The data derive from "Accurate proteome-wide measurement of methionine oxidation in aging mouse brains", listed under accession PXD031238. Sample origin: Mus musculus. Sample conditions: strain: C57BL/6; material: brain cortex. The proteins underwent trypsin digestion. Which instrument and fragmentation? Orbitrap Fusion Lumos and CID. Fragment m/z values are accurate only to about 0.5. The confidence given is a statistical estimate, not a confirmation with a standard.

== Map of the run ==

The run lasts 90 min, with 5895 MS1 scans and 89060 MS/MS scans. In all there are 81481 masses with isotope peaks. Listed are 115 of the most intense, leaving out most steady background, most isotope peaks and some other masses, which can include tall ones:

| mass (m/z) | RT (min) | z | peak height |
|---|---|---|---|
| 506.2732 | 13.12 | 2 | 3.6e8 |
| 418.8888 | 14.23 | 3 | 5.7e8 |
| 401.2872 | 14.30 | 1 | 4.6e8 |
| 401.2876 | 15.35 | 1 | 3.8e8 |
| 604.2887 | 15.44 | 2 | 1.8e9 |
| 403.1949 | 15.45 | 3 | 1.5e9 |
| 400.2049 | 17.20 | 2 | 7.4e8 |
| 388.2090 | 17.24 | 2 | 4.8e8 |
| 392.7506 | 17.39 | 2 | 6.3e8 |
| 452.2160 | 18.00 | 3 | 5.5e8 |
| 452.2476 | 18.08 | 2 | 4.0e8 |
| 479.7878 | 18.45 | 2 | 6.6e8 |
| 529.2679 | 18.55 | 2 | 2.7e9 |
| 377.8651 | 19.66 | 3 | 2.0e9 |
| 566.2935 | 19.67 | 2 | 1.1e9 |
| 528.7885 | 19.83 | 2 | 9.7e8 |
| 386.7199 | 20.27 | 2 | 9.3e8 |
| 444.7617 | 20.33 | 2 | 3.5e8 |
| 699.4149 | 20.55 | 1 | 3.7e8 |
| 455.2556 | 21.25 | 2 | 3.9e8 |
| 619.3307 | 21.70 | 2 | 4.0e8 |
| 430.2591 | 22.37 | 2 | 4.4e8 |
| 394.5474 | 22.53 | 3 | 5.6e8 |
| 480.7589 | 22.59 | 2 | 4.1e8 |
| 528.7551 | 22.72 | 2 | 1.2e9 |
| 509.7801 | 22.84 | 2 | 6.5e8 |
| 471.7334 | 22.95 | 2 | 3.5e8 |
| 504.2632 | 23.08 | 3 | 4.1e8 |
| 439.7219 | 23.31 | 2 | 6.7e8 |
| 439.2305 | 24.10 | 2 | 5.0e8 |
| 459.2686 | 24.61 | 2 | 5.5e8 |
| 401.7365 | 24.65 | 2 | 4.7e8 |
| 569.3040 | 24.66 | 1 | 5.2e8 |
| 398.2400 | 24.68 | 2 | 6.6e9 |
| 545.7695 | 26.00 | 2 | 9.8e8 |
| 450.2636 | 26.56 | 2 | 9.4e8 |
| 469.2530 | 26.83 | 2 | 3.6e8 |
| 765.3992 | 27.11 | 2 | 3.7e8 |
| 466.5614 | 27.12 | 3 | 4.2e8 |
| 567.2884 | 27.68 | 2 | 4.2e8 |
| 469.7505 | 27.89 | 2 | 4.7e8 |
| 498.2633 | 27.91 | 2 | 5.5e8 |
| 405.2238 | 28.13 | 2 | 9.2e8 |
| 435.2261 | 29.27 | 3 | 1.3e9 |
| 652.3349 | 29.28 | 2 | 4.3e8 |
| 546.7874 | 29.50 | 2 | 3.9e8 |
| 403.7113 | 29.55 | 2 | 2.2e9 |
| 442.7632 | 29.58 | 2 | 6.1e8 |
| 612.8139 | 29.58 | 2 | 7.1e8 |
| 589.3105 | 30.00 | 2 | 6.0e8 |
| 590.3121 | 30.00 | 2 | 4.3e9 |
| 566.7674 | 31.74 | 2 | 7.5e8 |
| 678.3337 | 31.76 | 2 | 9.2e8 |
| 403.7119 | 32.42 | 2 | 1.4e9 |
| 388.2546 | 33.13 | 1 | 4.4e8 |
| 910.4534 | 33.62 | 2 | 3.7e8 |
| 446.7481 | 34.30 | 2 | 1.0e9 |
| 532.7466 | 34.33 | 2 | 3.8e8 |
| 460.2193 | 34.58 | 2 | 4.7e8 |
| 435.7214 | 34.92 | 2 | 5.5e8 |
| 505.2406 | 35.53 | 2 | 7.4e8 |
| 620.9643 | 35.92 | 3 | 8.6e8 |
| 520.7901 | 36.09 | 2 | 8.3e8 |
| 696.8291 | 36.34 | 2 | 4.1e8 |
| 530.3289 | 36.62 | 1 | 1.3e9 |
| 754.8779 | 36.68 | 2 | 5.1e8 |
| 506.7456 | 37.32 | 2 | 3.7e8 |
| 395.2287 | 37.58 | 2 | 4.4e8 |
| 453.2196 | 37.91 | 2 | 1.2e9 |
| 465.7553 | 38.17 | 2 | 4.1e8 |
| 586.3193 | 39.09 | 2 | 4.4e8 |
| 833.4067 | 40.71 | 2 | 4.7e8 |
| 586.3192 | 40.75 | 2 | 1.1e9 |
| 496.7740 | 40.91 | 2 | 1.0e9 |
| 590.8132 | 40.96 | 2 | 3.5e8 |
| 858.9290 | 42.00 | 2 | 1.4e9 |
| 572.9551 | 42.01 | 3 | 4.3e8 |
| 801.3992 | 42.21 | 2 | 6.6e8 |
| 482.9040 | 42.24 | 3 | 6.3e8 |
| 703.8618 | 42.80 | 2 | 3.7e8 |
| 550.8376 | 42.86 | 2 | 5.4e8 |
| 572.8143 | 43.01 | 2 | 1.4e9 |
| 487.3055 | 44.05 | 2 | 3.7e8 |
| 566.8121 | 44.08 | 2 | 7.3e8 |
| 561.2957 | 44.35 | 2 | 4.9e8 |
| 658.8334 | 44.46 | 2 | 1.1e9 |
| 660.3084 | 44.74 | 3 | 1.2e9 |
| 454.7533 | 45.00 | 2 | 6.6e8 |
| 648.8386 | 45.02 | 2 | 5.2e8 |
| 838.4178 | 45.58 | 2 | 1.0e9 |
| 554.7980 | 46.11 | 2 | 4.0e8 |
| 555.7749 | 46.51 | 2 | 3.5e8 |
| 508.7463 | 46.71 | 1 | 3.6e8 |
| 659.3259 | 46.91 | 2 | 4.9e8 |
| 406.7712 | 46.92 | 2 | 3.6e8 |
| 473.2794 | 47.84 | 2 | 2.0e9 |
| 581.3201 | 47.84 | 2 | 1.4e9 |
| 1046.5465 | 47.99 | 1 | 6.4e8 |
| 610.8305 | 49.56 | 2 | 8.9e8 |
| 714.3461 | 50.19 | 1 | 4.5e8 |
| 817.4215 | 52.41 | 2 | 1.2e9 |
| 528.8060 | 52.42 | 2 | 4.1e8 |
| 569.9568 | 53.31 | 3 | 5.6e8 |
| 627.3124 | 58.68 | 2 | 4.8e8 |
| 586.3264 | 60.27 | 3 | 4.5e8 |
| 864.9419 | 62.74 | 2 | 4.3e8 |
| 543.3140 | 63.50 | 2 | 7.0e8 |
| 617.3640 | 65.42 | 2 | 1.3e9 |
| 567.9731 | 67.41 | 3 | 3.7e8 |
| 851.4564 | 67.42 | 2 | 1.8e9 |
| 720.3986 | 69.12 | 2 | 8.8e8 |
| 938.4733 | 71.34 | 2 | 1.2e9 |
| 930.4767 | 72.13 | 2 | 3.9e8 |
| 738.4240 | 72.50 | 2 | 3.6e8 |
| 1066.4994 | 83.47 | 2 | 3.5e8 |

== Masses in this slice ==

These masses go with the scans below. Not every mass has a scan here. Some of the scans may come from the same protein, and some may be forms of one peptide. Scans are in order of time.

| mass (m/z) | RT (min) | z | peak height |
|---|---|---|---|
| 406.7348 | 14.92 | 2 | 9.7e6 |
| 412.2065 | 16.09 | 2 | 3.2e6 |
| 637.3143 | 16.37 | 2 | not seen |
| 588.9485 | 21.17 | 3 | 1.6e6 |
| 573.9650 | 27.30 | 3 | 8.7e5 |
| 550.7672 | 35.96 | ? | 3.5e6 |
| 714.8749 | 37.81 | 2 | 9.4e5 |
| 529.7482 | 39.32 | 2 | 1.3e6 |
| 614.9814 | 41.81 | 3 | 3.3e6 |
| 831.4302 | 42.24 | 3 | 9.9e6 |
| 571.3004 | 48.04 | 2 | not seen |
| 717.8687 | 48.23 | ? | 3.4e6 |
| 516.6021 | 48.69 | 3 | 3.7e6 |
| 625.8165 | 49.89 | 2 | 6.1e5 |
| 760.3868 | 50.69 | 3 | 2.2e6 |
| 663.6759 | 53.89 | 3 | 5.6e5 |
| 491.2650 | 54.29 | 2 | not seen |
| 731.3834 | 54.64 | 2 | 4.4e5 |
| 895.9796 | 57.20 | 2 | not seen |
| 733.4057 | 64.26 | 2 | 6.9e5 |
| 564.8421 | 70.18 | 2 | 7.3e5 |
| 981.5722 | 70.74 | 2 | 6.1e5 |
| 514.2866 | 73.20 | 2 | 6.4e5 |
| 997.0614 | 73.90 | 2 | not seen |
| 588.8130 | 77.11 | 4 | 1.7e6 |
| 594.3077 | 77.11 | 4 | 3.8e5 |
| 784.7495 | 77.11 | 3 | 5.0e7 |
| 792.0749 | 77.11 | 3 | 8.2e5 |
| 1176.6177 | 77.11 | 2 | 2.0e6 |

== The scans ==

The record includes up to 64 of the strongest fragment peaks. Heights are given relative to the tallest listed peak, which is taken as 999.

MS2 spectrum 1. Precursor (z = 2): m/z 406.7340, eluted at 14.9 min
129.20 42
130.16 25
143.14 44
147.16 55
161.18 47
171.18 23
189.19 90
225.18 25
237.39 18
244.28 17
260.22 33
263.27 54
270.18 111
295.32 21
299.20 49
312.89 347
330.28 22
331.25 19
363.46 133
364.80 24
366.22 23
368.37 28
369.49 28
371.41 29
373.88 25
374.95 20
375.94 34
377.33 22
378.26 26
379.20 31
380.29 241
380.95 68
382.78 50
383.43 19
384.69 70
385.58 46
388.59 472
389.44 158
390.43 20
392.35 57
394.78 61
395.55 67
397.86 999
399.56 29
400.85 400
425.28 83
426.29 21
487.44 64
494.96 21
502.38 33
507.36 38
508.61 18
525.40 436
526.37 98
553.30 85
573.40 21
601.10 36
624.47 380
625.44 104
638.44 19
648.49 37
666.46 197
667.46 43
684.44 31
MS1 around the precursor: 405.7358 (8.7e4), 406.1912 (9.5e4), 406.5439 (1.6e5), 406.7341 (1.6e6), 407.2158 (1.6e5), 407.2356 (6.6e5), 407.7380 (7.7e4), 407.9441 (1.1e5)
Suggested sequence: STVHGALK (confident, 99%)
Ion assignments: 147.16 -> y1 +K; 525.40 -> y5; 624.47 -> y6 +V; 312.89 -> y6 2+; 363.46 -> y7 2+ +T; 189.19 -> b2 +ST; 425.28 -> b4 +VH; 553.30 -> b6 +GA; 666.46 -> b7 +L; 129.20 -> y1-H2O; 171.18 -> b2-H2O; 270.18 -> b3-H2O; 648.49 -> b7-H2O; 161.18 -> a2; 397.86 -> p-H2O 2+; 426.29 -> b4 13C; 526.37 -> y5 13C; 625.44 -> y6 13C; 667.46 -> b7 13C

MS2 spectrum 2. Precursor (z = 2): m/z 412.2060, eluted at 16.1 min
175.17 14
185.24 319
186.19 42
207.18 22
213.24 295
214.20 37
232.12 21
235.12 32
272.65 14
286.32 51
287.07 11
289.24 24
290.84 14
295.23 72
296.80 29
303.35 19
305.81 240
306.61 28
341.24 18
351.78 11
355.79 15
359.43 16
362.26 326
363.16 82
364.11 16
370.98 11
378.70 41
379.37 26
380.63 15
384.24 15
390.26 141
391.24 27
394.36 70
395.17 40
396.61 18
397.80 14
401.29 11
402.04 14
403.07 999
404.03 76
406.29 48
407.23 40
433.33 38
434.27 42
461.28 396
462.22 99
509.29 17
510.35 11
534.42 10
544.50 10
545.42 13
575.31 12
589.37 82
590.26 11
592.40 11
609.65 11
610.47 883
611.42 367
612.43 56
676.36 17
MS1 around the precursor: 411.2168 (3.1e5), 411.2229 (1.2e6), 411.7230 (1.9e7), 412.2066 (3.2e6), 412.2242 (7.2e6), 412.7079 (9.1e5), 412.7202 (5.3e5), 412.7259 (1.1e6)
Suggested sequence: FSQASAGR (confident, 99%)
Ion assignments: 232.12 -> y2 +GR; 390.26 -> y4 +SA; 461.28 -> y5 +A; 589.37 -> y6 +Q; 295.23 -> y6 2+; 235.12 -> b2 +FS; 434.27 -> b4 +QA; 207.18 -> a2; 406.29 -> a4; 403.07 -> p-H2O 2+; 391.24 -> y4 13C; 462.22 -> y5 13C; 590.26 -> y6 13C

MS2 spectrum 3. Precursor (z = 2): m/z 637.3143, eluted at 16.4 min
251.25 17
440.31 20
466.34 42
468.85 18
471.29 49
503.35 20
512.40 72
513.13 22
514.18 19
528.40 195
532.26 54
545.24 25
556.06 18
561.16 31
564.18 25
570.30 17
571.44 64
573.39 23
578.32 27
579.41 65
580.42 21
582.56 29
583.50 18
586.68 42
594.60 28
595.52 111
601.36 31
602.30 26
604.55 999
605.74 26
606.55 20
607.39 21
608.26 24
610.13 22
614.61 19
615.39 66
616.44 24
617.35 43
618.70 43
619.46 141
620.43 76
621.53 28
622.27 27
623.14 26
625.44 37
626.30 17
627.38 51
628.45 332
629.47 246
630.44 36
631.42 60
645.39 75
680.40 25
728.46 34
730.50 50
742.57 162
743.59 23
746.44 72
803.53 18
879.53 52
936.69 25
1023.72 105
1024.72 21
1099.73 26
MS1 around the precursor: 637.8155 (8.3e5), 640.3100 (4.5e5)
Suggested sequence: TM[Oxidation]SGHLTGPQAR at M+2 (confident, 99%)
Ion assignments: 471.29 -> y4; 528.40 -> y5 +G; 742.57 -> y7 +LT; 879.53 -> y8 +H; 936.69 -> y9 +G; 1023.72 -> y10 +S; 625.44 -> b6-H2O; 626.30 -> b6-H2O 13C; 743.59 -> y7 13C; 1024.72 -> y10 13C

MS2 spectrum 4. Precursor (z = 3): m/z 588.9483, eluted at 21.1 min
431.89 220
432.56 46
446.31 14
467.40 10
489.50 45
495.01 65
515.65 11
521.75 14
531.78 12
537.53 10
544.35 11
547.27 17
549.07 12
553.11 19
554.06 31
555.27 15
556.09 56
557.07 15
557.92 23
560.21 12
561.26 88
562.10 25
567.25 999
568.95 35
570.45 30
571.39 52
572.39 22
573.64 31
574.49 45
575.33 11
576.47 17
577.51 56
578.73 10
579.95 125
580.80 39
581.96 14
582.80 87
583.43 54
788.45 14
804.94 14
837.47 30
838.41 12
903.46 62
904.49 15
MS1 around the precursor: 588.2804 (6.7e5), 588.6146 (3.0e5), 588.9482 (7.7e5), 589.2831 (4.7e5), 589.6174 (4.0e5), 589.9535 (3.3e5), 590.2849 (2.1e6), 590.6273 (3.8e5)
Suggested sequence: HSM[Oxidation]REEDFIRPSSR at M+2 (tentative, 50%)
Ion assignments: 431.89 -> y7 2+; 489.50 -> y8 2+ +D; 554.06 -> y9 2+ +E

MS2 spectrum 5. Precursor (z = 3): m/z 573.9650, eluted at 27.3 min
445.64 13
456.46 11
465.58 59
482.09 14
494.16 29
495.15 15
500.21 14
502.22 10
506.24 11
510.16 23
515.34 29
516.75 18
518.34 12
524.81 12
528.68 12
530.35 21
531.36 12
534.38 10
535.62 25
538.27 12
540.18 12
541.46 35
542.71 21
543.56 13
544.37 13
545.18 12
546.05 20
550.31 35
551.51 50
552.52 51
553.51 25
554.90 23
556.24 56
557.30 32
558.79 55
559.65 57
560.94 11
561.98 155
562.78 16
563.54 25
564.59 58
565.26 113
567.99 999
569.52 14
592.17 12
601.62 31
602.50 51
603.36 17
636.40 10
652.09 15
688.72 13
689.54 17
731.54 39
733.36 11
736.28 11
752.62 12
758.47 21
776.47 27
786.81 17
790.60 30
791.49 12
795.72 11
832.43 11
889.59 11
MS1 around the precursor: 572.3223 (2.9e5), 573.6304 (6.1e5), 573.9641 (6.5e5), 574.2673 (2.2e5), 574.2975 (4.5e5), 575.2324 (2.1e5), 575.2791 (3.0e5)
Suggested sequence: KSTSIDTGPTESPASLK at M+1 (confident, 99%)
Ion assignments: 515.34 -> y5; 602.50 -> y6 +S; 731.54 -> y7 +E; 465.58 -> y9 2+ +PT; 790.60 -> b8; 567.99 -> p-H2O 3+; 603.36 -> y6 13C; 791.49 -> b8 13C

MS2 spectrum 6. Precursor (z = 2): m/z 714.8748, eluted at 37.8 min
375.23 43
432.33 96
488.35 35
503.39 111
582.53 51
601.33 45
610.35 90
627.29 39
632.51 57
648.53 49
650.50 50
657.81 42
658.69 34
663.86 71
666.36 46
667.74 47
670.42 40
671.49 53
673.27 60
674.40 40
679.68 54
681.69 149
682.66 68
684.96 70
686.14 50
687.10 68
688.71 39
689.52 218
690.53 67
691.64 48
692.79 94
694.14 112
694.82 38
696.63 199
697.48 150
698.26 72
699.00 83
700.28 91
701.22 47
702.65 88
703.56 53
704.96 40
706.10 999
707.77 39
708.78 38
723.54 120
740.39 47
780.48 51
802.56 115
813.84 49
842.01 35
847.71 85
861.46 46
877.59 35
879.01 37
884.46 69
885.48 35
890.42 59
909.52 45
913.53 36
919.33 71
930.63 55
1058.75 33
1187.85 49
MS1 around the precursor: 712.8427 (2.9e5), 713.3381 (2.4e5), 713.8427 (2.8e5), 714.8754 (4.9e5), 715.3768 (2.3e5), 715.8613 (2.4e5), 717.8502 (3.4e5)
Suggested sequence: QLEQQLGEAGSLR (confident, 99%)
Ion assignments: 375.23 -> y3 +SLR; 432.33 -> y4 +G; 503.39 -> y5 +A; 632.51 -> y6 +E; 689.52 -> y7 +G; 802.56 -> y8 +L; 930.63 -> y9 +Q; 1058.75 -> y10 +Q; 627.29 -> b5; 740.39 -> b6 +L; 671.49 -> y7-H2O; 913.53 -> y9-NH3; 610.35 -> b5-NH3; 723.54 -> b6-NH3; 780.48 -> b7-NH3; 909.52 -> b8-NH3; 706.10 -> p-H2O 2+; 690.53 -> y7 13C

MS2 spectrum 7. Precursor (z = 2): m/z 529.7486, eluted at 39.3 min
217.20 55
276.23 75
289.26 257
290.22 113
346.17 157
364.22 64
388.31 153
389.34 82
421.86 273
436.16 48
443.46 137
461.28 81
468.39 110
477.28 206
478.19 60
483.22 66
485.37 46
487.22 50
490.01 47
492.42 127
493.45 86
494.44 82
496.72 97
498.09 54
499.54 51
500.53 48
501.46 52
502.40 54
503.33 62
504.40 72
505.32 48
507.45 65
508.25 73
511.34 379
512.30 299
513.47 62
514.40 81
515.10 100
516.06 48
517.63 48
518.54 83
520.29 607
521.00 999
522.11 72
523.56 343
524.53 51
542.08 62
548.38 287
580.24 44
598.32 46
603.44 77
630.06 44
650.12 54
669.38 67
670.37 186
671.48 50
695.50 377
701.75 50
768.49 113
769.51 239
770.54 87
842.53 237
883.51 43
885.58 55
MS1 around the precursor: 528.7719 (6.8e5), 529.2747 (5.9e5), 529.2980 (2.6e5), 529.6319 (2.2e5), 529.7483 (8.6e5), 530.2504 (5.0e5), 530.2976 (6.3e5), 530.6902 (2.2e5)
Suggested sequence: DTFFSNATR (confident, 98%)
Ion assignments: 276.23 -> y2 +TR; 461.28 -> y4 +NA; 548.38 -> y5 +S; 695.50 -> y6 +F; 842.53 -> y7 +F; 421.86 -> y7 2+; 217.20 -> b2 +DT; 364.22 -> b3 +F; 511.34 -> b4 +F; 598.32 -> b5 +S; 346.17 -> b3-H2O; 580.24 -> b5-H2O; 521.00 -> p-H2O 2+

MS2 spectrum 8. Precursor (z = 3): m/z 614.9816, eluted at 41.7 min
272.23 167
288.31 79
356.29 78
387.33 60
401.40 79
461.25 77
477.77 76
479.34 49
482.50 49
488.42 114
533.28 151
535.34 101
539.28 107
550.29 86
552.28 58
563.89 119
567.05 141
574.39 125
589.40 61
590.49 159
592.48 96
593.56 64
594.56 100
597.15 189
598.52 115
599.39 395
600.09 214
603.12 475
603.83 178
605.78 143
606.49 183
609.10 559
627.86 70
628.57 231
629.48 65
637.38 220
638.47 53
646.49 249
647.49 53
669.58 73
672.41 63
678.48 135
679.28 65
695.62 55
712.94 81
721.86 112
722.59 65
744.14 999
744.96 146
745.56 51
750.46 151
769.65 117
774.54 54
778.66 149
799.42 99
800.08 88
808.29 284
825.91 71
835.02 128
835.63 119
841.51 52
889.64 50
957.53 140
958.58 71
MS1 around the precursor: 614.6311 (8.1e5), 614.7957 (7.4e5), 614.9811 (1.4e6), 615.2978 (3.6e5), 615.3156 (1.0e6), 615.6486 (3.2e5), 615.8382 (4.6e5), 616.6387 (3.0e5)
Suggested sequence: RGSQPDAELDGAGTSLLR (confident, 99%)
Ion assignments: 288.31 -> y2 +LR; 401.40 -> y3 +L; 488.42 -> y4 +S; 589.40 -> y5 +T; 646.49 -> y6 +G; 774.54 -> y8 +GA; 889.64 -> y9 +D; 841.51 -> b8; 477.77 -> b9 2+ +L; 535.34 -> b10 2+ +D; 563.89 -> b11 2+ +G; 599.39 -> b12 2+ +A; 627.86 -> b13 2+ +G; 678.48 -> b14 2+ +T; 721.86 -> b15 2+ +S; 778.66 -> b16 2+ +L; 590.49 -> b12-H2O 2+; 712.94 -> b15-H2O 2+; 835.02 -> b17 2+ or y17-H2O 2+; 609.10 -> p-H2O 3+; 647.49 -> y6 13C

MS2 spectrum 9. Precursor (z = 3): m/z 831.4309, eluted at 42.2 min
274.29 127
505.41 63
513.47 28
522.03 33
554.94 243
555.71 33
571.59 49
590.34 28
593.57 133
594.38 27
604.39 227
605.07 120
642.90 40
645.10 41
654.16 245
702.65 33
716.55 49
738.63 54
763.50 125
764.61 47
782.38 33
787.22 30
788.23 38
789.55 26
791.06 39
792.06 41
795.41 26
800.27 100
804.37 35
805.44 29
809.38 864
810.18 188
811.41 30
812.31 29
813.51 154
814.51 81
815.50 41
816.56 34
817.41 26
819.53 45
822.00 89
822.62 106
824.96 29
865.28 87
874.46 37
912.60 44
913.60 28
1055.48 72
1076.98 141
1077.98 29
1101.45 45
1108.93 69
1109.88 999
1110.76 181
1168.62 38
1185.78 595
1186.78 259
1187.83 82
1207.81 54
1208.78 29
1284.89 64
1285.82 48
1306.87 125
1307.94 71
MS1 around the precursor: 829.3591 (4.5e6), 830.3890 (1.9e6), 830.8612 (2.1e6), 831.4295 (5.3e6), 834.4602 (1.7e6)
Suggested sequence: RPEGPPEPM[Oxidation]VVVPVDVEKEDVR at M+3 (doubtful, 35%)
Ion assignments: 274.29 -> y2 +VR; 874.46 -> y7; 1185.78 -> y10 +PVD; 593.57 -> y10 2+; 1284.89 -> y11 +V; 642.90 -> y11 2+; 763.50 -> b7; 1108.93 -> b20 2+; 1109.88 -> y20-H2O 2+; 764.61 -> b7 13C; 1186.78 -> y10 13C; 1285.82 -> y11 13C

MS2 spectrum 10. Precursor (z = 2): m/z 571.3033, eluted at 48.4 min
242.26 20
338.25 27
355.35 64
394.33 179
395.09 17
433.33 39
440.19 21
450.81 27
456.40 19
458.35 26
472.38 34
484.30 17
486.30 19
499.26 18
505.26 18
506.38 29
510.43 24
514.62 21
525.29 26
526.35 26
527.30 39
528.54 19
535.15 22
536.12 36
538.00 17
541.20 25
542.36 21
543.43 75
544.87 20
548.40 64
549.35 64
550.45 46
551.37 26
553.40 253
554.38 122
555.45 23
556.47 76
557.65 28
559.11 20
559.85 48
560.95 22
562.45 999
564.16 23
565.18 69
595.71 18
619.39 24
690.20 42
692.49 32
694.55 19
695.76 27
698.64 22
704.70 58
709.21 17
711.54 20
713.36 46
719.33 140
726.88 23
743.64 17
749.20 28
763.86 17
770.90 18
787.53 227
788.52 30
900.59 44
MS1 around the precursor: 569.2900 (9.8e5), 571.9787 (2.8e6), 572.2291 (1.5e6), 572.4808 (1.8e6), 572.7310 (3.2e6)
Suggested sequence: QLLPAWEER (confident, 99%)
Ion assignments: 433.33 -> y3 +EER; 619.39 -> y4 +W; 787.53 -> y6 +PA; 394.33 -> y6 2+; 900.59 -> y7 +L; 355.35 -> b3 +QLL; 338.25 -> b3-NH3; 506.38 -> b5-NH3; 692.49 -> b6-NH3; 562.45 -> p-H2O 2+; 788.52 -> y6 13C

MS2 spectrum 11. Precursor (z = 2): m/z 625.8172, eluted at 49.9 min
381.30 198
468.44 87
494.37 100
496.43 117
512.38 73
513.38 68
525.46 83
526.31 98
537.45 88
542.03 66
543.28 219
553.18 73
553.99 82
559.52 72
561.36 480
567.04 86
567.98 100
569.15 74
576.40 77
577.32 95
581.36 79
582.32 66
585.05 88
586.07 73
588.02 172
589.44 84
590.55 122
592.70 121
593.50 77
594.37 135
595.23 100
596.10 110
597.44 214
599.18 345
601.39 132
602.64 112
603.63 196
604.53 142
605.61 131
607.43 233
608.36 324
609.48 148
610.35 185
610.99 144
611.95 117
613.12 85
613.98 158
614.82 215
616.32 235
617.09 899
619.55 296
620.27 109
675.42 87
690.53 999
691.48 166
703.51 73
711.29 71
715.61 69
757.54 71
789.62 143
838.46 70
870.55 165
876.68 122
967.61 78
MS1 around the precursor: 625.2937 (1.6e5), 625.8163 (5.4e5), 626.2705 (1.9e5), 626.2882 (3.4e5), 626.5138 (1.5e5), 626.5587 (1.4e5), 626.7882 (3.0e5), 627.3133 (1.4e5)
Suggested sequence: GSDDSVPVISFK (confident, 99%)
Ion assignments: 381.30 -> y3 +SFK; 494.37 -> y4 +I; 593.50 -> y5 +V; 690.53 -> y6 +P; 789.62 -> y7 +V; 876.68 -> y8 +S; 496.43 -> y9 2+ +D; 553.99 -> y10 2+ +D; 597.44 -> y11 2+ +S; 561.36 -> b6; 757.54 -> b8 +PV; 870.55 -> b9 +I; 576.40 -> y5-NH3; 543.28 -> b6-H2O; 617.09 -> p-H2O 2+; 691.48 -> y6 13C

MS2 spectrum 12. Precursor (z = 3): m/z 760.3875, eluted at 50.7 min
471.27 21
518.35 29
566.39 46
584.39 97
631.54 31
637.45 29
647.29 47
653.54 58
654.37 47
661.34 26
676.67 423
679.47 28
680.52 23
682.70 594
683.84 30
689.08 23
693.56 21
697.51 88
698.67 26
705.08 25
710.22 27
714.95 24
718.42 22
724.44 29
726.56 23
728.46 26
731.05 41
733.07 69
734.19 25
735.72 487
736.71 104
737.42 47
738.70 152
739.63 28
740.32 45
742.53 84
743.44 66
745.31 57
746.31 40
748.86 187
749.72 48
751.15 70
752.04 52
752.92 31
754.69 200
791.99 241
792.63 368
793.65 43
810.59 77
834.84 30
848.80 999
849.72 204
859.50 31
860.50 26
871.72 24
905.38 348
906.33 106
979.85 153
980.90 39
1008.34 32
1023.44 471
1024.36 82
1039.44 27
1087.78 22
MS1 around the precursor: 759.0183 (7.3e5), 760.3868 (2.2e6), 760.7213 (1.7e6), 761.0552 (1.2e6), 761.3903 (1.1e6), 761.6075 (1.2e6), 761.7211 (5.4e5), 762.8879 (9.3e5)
Suggested sequence: unknown

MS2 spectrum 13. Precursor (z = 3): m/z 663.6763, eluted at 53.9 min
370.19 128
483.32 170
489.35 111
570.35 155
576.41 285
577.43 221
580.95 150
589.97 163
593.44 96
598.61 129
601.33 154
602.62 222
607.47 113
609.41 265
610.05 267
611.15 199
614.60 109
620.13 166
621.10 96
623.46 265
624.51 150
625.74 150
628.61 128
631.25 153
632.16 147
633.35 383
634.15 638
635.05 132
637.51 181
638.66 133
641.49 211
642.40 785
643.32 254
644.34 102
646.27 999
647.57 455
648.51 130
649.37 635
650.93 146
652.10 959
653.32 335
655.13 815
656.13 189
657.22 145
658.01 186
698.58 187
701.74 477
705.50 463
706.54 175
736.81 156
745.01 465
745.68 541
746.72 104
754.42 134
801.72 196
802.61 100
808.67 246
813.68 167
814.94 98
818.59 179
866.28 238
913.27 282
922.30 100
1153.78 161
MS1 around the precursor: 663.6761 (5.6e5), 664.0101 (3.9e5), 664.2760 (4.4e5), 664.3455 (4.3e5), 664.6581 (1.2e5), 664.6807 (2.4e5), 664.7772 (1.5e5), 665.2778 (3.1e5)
Suggested sequence: EEELSALRDQLESTQIK (confident, 99%)
Ion assignments: 489.35 -> y4; 576.41 -> y5 +S; 705.50 -> y6 +E; 818.59 -> y7 +L; 609.41 -> y10 2+ +RDQ; 701.74 -> y12 2+ +AL; 745.01 -> y13 2+ +S; 866.28 -> y15 2+ +EL; 754.42 -> b7-H2O; 370.19 -> b3-H2O or y3-H2O; 801.72 -> y14 2+ or b14 2+; 706.54 -> y6 13C

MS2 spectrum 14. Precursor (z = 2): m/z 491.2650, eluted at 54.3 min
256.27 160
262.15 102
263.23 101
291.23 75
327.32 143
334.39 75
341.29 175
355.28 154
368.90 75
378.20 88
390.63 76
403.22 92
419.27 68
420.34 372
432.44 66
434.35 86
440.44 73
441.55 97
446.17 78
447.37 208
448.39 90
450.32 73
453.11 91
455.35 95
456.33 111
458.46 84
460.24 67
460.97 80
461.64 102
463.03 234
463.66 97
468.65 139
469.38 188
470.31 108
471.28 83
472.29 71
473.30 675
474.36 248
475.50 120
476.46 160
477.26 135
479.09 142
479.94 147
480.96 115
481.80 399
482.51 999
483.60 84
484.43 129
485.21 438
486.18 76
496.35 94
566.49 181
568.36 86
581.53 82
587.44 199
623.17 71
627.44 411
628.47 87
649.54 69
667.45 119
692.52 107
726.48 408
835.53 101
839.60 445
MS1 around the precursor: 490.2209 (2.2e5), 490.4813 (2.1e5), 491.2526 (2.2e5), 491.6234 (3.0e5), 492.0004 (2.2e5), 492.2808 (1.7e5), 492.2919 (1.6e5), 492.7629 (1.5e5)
Suggested sequence: AALVMYWK (confident, 99%)
Ion assignments: 496.35 -> y3 +YWK; 627.44 -> y4 +M; 726.48 -> y5 +V; 839.60 -> y6 +L; 420.34 -> y6 2+; 256.27 -> b3 +AAL; 355.28 -> b4 +V; 649.54 -> b6 +MY; 835.53 -> b7 +W; 482.51 -> p-H2O 2+; 628.47 -> y4 13C

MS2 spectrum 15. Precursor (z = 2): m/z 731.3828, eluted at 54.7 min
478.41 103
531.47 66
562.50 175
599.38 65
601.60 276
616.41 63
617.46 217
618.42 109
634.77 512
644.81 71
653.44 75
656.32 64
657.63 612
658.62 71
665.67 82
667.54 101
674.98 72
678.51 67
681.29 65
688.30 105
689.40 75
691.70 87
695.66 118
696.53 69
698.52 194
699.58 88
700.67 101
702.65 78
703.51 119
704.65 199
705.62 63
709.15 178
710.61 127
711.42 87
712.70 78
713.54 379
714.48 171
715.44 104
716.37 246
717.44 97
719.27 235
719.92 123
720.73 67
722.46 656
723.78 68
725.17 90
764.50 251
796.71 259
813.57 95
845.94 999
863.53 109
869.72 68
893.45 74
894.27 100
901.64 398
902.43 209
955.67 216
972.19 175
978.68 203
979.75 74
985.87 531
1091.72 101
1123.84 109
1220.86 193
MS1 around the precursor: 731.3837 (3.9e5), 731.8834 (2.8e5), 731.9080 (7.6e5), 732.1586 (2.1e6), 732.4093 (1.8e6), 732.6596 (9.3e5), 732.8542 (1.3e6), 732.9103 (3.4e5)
Suggested sequence: LQEIDVFN[Deamidated]NQLK (tentative, 45%) or LQEIDVFNN[Deamidated]QLK (doubtful, 35%) or LQEIDVFNNQ[Deamidated]LK (doubtful, 15%)
Too few site-determining ions to place the modification firmly.
Ion assignments, assuming the first: 617.46 -> y5; 764.50 -> y6 +F; 863.53 -> y7 +V; 978.68 -> y8 +D; 1091.72 -> y9 +I; 1220.86 -> y10 +E; 674.98 -> y11 2+ +Q; 698.52 -> b6; 722.46 -> p-H2O 2+; 618.42 -> y5 13C; 699.58 -> b6 13C; 979.75 -> y8 13C

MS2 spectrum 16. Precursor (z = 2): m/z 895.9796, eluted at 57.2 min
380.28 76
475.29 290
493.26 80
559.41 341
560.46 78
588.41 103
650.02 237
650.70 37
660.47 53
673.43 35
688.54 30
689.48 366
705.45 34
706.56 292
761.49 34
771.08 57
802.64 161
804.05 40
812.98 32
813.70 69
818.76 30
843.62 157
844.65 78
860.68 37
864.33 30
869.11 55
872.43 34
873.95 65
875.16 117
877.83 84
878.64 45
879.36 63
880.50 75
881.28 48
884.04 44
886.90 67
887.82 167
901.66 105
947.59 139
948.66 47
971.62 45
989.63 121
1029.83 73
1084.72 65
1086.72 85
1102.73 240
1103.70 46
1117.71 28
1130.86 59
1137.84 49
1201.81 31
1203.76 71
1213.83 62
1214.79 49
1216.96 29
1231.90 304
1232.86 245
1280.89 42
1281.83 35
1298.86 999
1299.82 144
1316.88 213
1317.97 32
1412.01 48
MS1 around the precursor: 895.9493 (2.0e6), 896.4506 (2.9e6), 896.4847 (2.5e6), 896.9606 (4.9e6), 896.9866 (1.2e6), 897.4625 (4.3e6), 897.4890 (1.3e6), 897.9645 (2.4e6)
Suggested sequence: unknown

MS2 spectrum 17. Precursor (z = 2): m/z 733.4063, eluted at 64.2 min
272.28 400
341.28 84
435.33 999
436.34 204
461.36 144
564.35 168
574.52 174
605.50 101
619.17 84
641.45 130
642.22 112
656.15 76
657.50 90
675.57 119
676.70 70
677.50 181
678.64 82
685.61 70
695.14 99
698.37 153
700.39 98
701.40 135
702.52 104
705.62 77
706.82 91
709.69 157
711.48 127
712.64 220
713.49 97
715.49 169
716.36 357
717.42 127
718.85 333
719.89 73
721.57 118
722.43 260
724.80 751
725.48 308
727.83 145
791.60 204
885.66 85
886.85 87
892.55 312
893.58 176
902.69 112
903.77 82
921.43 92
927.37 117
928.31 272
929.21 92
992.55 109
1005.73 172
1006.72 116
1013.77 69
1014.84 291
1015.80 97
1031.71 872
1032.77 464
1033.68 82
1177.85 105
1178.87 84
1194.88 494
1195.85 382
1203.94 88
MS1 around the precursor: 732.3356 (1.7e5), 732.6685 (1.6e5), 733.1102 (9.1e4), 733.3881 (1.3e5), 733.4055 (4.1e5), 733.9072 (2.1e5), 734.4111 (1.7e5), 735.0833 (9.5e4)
Suggested sequence: IAYLLTNLEYPR (confident, 99%)
Ion assignments: 272.28 -> y2 +PR; 435.33 -> y3 +Y; 564.35 -> y4 +E; 677.50 -> y5 +L; 791.60 -> y6 +N; 892.55 -> y7 +T; 1005.73 -> y8 +L; 641.45 -> y10 2+ +YL; 461.36 -> b4; 574.52 -> b5 +L; 675.57 -> b6 +T; 902.69 -> b8 +NL; 1031.71 -> b9 +E; 1194.88 -> b10 +Y; 657.50 -> b6-H2O; 885.66 -> b8-NH3; 1013.77 -> b9-H2O; 724.80 -> p-H2O 2+; 436.34 -> y3 13C; 678.64 -> y5 13C; 893.58 -> y7 13C; 903.77 -> b8 13C; 1006.72 -> y8 13C; 1032.77 -> b9 13C; 1195.85 -> b10 13C

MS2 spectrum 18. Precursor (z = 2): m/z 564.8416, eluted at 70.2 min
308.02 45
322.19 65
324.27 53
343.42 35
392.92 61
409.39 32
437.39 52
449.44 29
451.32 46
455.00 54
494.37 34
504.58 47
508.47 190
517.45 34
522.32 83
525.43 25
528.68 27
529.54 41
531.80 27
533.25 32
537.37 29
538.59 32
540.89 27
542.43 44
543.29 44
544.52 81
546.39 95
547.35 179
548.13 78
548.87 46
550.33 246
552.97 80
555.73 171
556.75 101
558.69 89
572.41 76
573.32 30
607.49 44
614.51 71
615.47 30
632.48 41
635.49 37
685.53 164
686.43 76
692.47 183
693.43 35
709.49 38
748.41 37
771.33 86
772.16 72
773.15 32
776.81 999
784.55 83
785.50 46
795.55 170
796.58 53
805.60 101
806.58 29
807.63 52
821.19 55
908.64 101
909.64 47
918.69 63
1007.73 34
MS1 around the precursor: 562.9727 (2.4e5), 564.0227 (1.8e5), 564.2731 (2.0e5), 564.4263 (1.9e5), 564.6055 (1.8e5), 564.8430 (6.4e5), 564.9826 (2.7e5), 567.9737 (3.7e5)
Suggested sequence: LPILGLAEFR (confident, 99%)
Ion assignments: 322.19 -> y2 +FR; 451.32 -> y3 +E; 522.32 -> y4 +A; 635.49 -> y5 +L; 692.47 -> y6 +G; 805.60 -> y7 +L; 918.69 -> y8 +I; 508.47 -> y9 2+ +P; 324.27 -> b3 +LPI; 437.39 -> b4 +L; 494.37 -> b5 +G; 607.49 -> b6 +L; 807.63 -> b8 +AE; 409.39 -> a4; 555.73 -> p-H2O 2+; 693.43 -> y6 13C; 806.58 -> y7 13C

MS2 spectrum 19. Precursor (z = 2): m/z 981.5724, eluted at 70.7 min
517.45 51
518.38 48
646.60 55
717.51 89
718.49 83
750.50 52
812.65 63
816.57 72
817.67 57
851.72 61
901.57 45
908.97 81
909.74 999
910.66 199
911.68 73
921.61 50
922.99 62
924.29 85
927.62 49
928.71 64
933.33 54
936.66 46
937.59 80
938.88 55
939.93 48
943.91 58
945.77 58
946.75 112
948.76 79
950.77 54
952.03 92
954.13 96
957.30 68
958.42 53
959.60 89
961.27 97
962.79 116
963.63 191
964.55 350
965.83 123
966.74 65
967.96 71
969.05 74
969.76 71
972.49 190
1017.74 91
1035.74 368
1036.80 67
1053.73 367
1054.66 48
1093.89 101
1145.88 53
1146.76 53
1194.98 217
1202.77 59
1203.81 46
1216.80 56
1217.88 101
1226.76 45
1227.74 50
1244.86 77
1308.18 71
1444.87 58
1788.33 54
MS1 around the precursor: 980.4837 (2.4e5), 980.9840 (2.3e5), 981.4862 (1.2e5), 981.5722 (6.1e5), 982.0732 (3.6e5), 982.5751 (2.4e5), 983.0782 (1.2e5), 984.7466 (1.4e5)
Suggested sequence: AATGPEQLTLAPGQLILIR (confident, 99%)
Ion assignments: 812.65 -> y7; 909.74 -> y8 +P; 1093.89 -> y10 +LA; 1194.98 -> y11 +T; 1308.18 -> y12 +L; 1053.73 -> b11; 1788.33 -> b18; 962.79 -> y9-H2O; 963.63 -> y9-NH3; 750.50 -> b8-H2O; 964.55 -> b10-H2O; 965.83 -> b10-NH3; 1035.74 -> b11-H2O; 972.49 -> p-H2O 2+; 910.66 -> y8 13C; 966.74 -> b10-NH3 13C; 1054.66 -> b11 13C

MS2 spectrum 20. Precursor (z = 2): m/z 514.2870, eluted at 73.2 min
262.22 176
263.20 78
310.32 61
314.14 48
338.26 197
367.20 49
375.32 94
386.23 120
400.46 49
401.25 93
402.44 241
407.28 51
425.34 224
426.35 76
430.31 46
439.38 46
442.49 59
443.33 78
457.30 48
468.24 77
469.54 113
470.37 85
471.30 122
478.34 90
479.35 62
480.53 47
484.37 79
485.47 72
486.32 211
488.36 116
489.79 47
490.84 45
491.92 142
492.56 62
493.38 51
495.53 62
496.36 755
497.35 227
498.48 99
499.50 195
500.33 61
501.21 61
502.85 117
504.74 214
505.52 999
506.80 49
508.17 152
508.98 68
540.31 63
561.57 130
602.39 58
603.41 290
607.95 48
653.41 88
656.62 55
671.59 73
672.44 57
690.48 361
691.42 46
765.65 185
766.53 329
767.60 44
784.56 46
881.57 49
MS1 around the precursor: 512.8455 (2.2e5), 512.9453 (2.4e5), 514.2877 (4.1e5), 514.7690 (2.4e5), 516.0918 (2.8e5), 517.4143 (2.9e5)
Suggested sequence: [Gln->pyro-Glu]-QLLSDLIDK (confident, 99%)
Ion assignments: 262.22 -> y2 +DK; 375.32 -> y3 +I; 488.36 -> y4 +L; 603.41 -> y5 +D; 690.48 -> y6 +S; 402.44 -> y7 2+ +L; 338.26 -> b3 +[Gln->pyro-Glu]-QLL; 425.34 -> b4 +S; 540.31 -> b5 +D; 653.41 -> b6 +L; 766.53 -> b7 +I; 881.57 -> b8 +D; 407.28 -> b4-H2O; 310.32 -> a3; 505.52 -> p-H2O 2+; 426.35 -> b4 13C; 691.42 -> y6 13C; 767.60 -> b7 13C

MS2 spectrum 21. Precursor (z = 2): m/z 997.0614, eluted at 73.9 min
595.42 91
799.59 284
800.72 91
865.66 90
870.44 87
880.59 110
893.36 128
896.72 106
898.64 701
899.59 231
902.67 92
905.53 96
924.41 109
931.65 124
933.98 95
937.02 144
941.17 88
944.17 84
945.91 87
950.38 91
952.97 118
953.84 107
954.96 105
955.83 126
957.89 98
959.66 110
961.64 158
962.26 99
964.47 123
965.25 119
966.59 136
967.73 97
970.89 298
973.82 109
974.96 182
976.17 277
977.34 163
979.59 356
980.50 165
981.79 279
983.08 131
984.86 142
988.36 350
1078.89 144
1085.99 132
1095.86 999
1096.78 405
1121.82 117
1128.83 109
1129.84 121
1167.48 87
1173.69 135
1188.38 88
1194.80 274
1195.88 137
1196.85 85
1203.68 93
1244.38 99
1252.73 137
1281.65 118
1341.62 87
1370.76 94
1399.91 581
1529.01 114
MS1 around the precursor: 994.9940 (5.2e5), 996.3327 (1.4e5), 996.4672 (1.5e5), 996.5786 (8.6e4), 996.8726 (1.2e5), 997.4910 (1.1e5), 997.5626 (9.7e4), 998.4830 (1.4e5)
Suggested sequence: not identified

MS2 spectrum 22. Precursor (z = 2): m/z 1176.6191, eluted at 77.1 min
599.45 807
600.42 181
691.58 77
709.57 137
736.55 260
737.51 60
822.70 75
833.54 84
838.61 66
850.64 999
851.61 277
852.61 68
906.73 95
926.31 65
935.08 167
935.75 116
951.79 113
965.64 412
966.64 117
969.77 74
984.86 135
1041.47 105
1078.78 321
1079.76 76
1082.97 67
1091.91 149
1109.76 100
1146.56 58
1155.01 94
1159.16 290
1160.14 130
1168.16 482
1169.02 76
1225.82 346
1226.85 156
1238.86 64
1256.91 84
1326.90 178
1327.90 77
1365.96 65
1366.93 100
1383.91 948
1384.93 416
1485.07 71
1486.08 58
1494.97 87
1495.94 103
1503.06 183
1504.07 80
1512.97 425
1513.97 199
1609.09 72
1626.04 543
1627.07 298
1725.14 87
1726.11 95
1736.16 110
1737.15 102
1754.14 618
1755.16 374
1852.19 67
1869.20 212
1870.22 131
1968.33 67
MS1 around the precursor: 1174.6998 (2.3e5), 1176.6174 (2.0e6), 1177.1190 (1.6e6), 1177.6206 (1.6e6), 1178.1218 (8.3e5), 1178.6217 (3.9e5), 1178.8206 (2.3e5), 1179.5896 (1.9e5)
Suggested sequence: GLTIVGSVLEGTFLDNHPQAQR (confident, 99%)
Ion assignments: 599.45 -> y5; 736.55 -> y6 +H; 850.64 -> y7 +N; 965.64 -> y8 +D; 1078.78 -> y9 +L; 1225.82 -> y10 +F; 1326.90 -> y11 +T; 1383.91 -> y12 +G; 1512.97 -> y13 +E; 1626.04 -> y14 +L; 1725.14 -> y15 +V; 906.73 -> y16 2+ +S; 1869.20 -> y17 +G; 935.08 -> y17 2+; 1968.33 -> y18 +V; 984.86 -> y18 2+; 1041.47 -> y19 2+ +I; 1091.91 -> y20 2+ +T; 969.77 -> b10; 1503.06 -> b15; 1754.14 -> b17 +NH; 833.54 -> y7-NH3; 1365.96 -> y12-H2O; 1366.93 -> y12-NH3; 1494.97 -> y13-H2O; 1495.94 -> y13-NH3; 1609.09 -> y14-NH3; 1852.19 -> y17-NH3; 1082.97 -> y20-H2O 2+; 709.57 -> b8-H2O; 822.70 -> b9-H2O; 951.79 -> b10-H2O; 1109.76 -> b12-H2O; 1256.91 -> b13-H2O; 1485.07 -> b15-H2O; 1736.16 -> b17-H2O; 600.42 -> y5 13C; 737.51 -> y6 13C; 851.61 -> y7 13C; 966.64 -> y8 13C; 1079.76 -> y9 13C; 1226.85 -> y10 13C; 1327.90 -> y11 13C; 1384.93 -> y12 13C; 1486.08 -> b15-H2O 13C; 1504.07 -> b15 13C; 1513.97 -> y13 13C; 1627.07 -> y14 13C; 1726.11 -> y15 13C; 1755.16 -> b17 13C; 1870.22 -> y17 13C

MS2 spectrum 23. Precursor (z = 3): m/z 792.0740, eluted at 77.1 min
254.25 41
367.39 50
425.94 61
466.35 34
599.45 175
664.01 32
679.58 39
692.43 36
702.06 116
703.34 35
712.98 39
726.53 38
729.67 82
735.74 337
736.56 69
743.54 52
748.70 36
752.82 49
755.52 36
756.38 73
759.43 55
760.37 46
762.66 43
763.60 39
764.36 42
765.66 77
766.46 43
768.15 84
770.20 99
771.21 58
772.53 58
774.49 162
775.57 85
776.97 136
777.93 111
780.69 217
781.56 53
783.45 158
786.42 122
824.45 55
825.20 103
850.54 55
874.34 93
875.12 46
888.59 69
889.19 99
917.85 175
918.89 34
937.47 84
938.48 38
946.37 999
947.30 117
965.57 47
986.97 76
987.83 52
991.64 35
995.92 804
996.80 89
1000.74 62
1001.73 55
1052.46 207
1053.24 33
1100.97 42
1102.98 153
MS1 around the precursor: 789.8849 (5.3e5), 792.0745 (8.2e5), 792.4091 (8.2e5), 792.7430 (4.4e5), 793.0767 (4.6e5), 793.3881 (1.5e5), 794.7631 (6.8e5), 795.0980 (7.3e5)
Relative to scan 22, this peptide measures about 21.98 Da heavier. Shared peaks include scan 22's y5, y7 and y8. Shifted by that mass, divided by the ion's charge: that scan's b10 to 991.64, y16 2+ to 917.85, y17 2+ to 946.37, y18 2+ to 995.92, y19 2+ to 1052.46.
Suggested sequence: GLTIVGSVLEGTFLDNHPQAQR plus a sodium ion in place of a proton (+21.982 Da), site not determined (fairly confident, 90%)
Ion assignments: 599.45 -> y5; 850.54 -> y7 +NH; 965.57 -> y8 +D; 692.43 -> y12 2+; 768.15 -> y13 2+ +E[Cation:Na]; 824.45 -> y14 2+ +L; 874.34 -> y15 2+ +V; 917.85 -> y16 2+ +S; 946.37 -> y17 2+ +G; 995.92 -> y18 2+ +V; 1052.46 -> y19 2+ +I; 702.06 -> y19 3+; 1102.98 -> y20 2+ +T; 735.74 -> y20 3+; 991.64 -> b10; 888.59 -> b17 2+; 466.35 -> b5-H2O; 786.42 -> p-H2O 3+

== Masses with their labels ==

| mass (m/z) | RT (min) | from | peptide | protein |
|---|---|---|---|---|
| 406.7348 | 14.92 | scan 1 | STVHGALK | Wfs1 |
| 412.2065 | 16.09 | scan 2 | FSQASAGR | Rps6kc1 |
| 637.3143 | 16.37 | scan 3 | TM[Oxidation]SGHLTGPQAR at M+2 | Itsn1 |
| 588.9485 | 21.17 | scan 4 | HSM[Oxidation]REEDFIRPSSR at M+2 (uncertain) | Ptk2b, if the peptide is right |
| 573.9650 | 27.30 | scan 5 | KSTSIDTGPTESPASLK at M+1 | Itsn1 |
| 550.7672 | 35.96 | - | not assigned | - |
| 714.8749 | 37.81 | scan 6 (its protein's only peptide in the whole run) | QLEQQLGEAGSLR | Thra (rests on one peptide) |
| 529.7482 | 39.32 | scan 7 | DTFFSNATR | Ano3 |
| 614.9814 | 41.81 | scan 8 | RGSQPDAELDGAGTSLLR | Prrt3 |
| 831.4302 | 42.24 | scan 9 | RPEGPPEPM[Oxidation]VVVPVDVEKEDVR at M+3 (only a guess) | Ptk2b, if the peptide is right |
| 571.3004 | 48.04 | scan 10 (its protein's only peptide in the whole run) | QLLPAWEER | Dhx57 (rests on one peptide) |
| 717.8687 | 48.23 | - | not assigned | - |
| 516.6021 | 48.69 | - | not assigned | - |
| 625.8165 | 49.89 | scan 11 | GSDDSVPVISFK | Rps6kc1 |
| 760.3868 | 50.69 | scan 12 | not assigned | - |
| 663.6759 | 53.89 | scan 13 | EEELSALRDQLESTQIK | Hip1 |
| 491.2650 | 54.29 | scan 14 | AALVMYWK | Wfs1 |
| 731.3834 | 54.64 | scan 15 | LQEIDVFN[Deamidated]NQLK (site uncertain) | Itsn1 |
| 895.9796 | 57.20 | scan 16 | not assigned | - |
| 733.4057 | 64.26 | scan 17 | IAYLLTNLEYPR | Ano3 |
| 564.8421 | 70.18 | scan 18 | LPILGLAEFR | Got1 |
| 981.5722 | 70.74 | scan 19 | AATGPEQLTLAPGQLILIR | Itsn1 |
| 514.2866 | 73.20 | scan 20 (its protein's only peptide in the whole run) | [Gln->pyro-Glu]-QLLSDLIDK | Plxna2 (rests on one peptide) |
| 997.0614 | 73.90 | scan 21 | not assigned | - |
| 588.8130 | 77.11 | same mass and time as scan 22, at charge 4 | GLTIVGSVLEGTFLDNHPQAQR | Slc12a5 |
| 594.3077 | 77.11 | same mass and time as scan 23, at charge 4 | GLTIVGSVLEGTFLDNHPQAQR + a sodium ion in place of a proton (+21.982 Da) (site open) | Slc12a5 |
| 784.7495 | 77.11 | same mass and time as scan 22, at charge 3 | GLTIVGSVLEGTFLDNHPQAQR | Slc12a5 |
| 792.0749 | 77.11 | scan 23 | GLTIVGSVLEGTFLDNHPQAQR + a sodium ion in place of a proton (+21.982 Da) (site open) | Slc12a5 |
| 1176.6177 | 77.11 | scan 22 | GLTIVGSVLEGTFLDNHPQAQR | Slc12a5 |

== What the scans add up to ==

- Scans 1 and 14: 2 peptides of Wolframin (Wfs1, P56695). These scans cover residues 180-187 and 869-876 of its 890 residues.
- Scans 2 and 11: 2 peptides of Ribosomal protein S6 kinase delta-1 (Rps6kc1, Q8BLK9). These scans cover residues 657-668 and 706-713 of its 1056 residues.
- Scans 3, 5, 15 and 19: 4 peptides of Intersectin-1 (Itsn1, Q9Z0R4). These scans cover residues 235-246, 596-607, 968-984 and 1079-1097 of its 1714 residues.
- Scans 7 and 17: 2 peptides of Anoctamin-3 (Ano3, A2AHL1). These scans cover residues 297-305 and 617-628 of its 981 residues.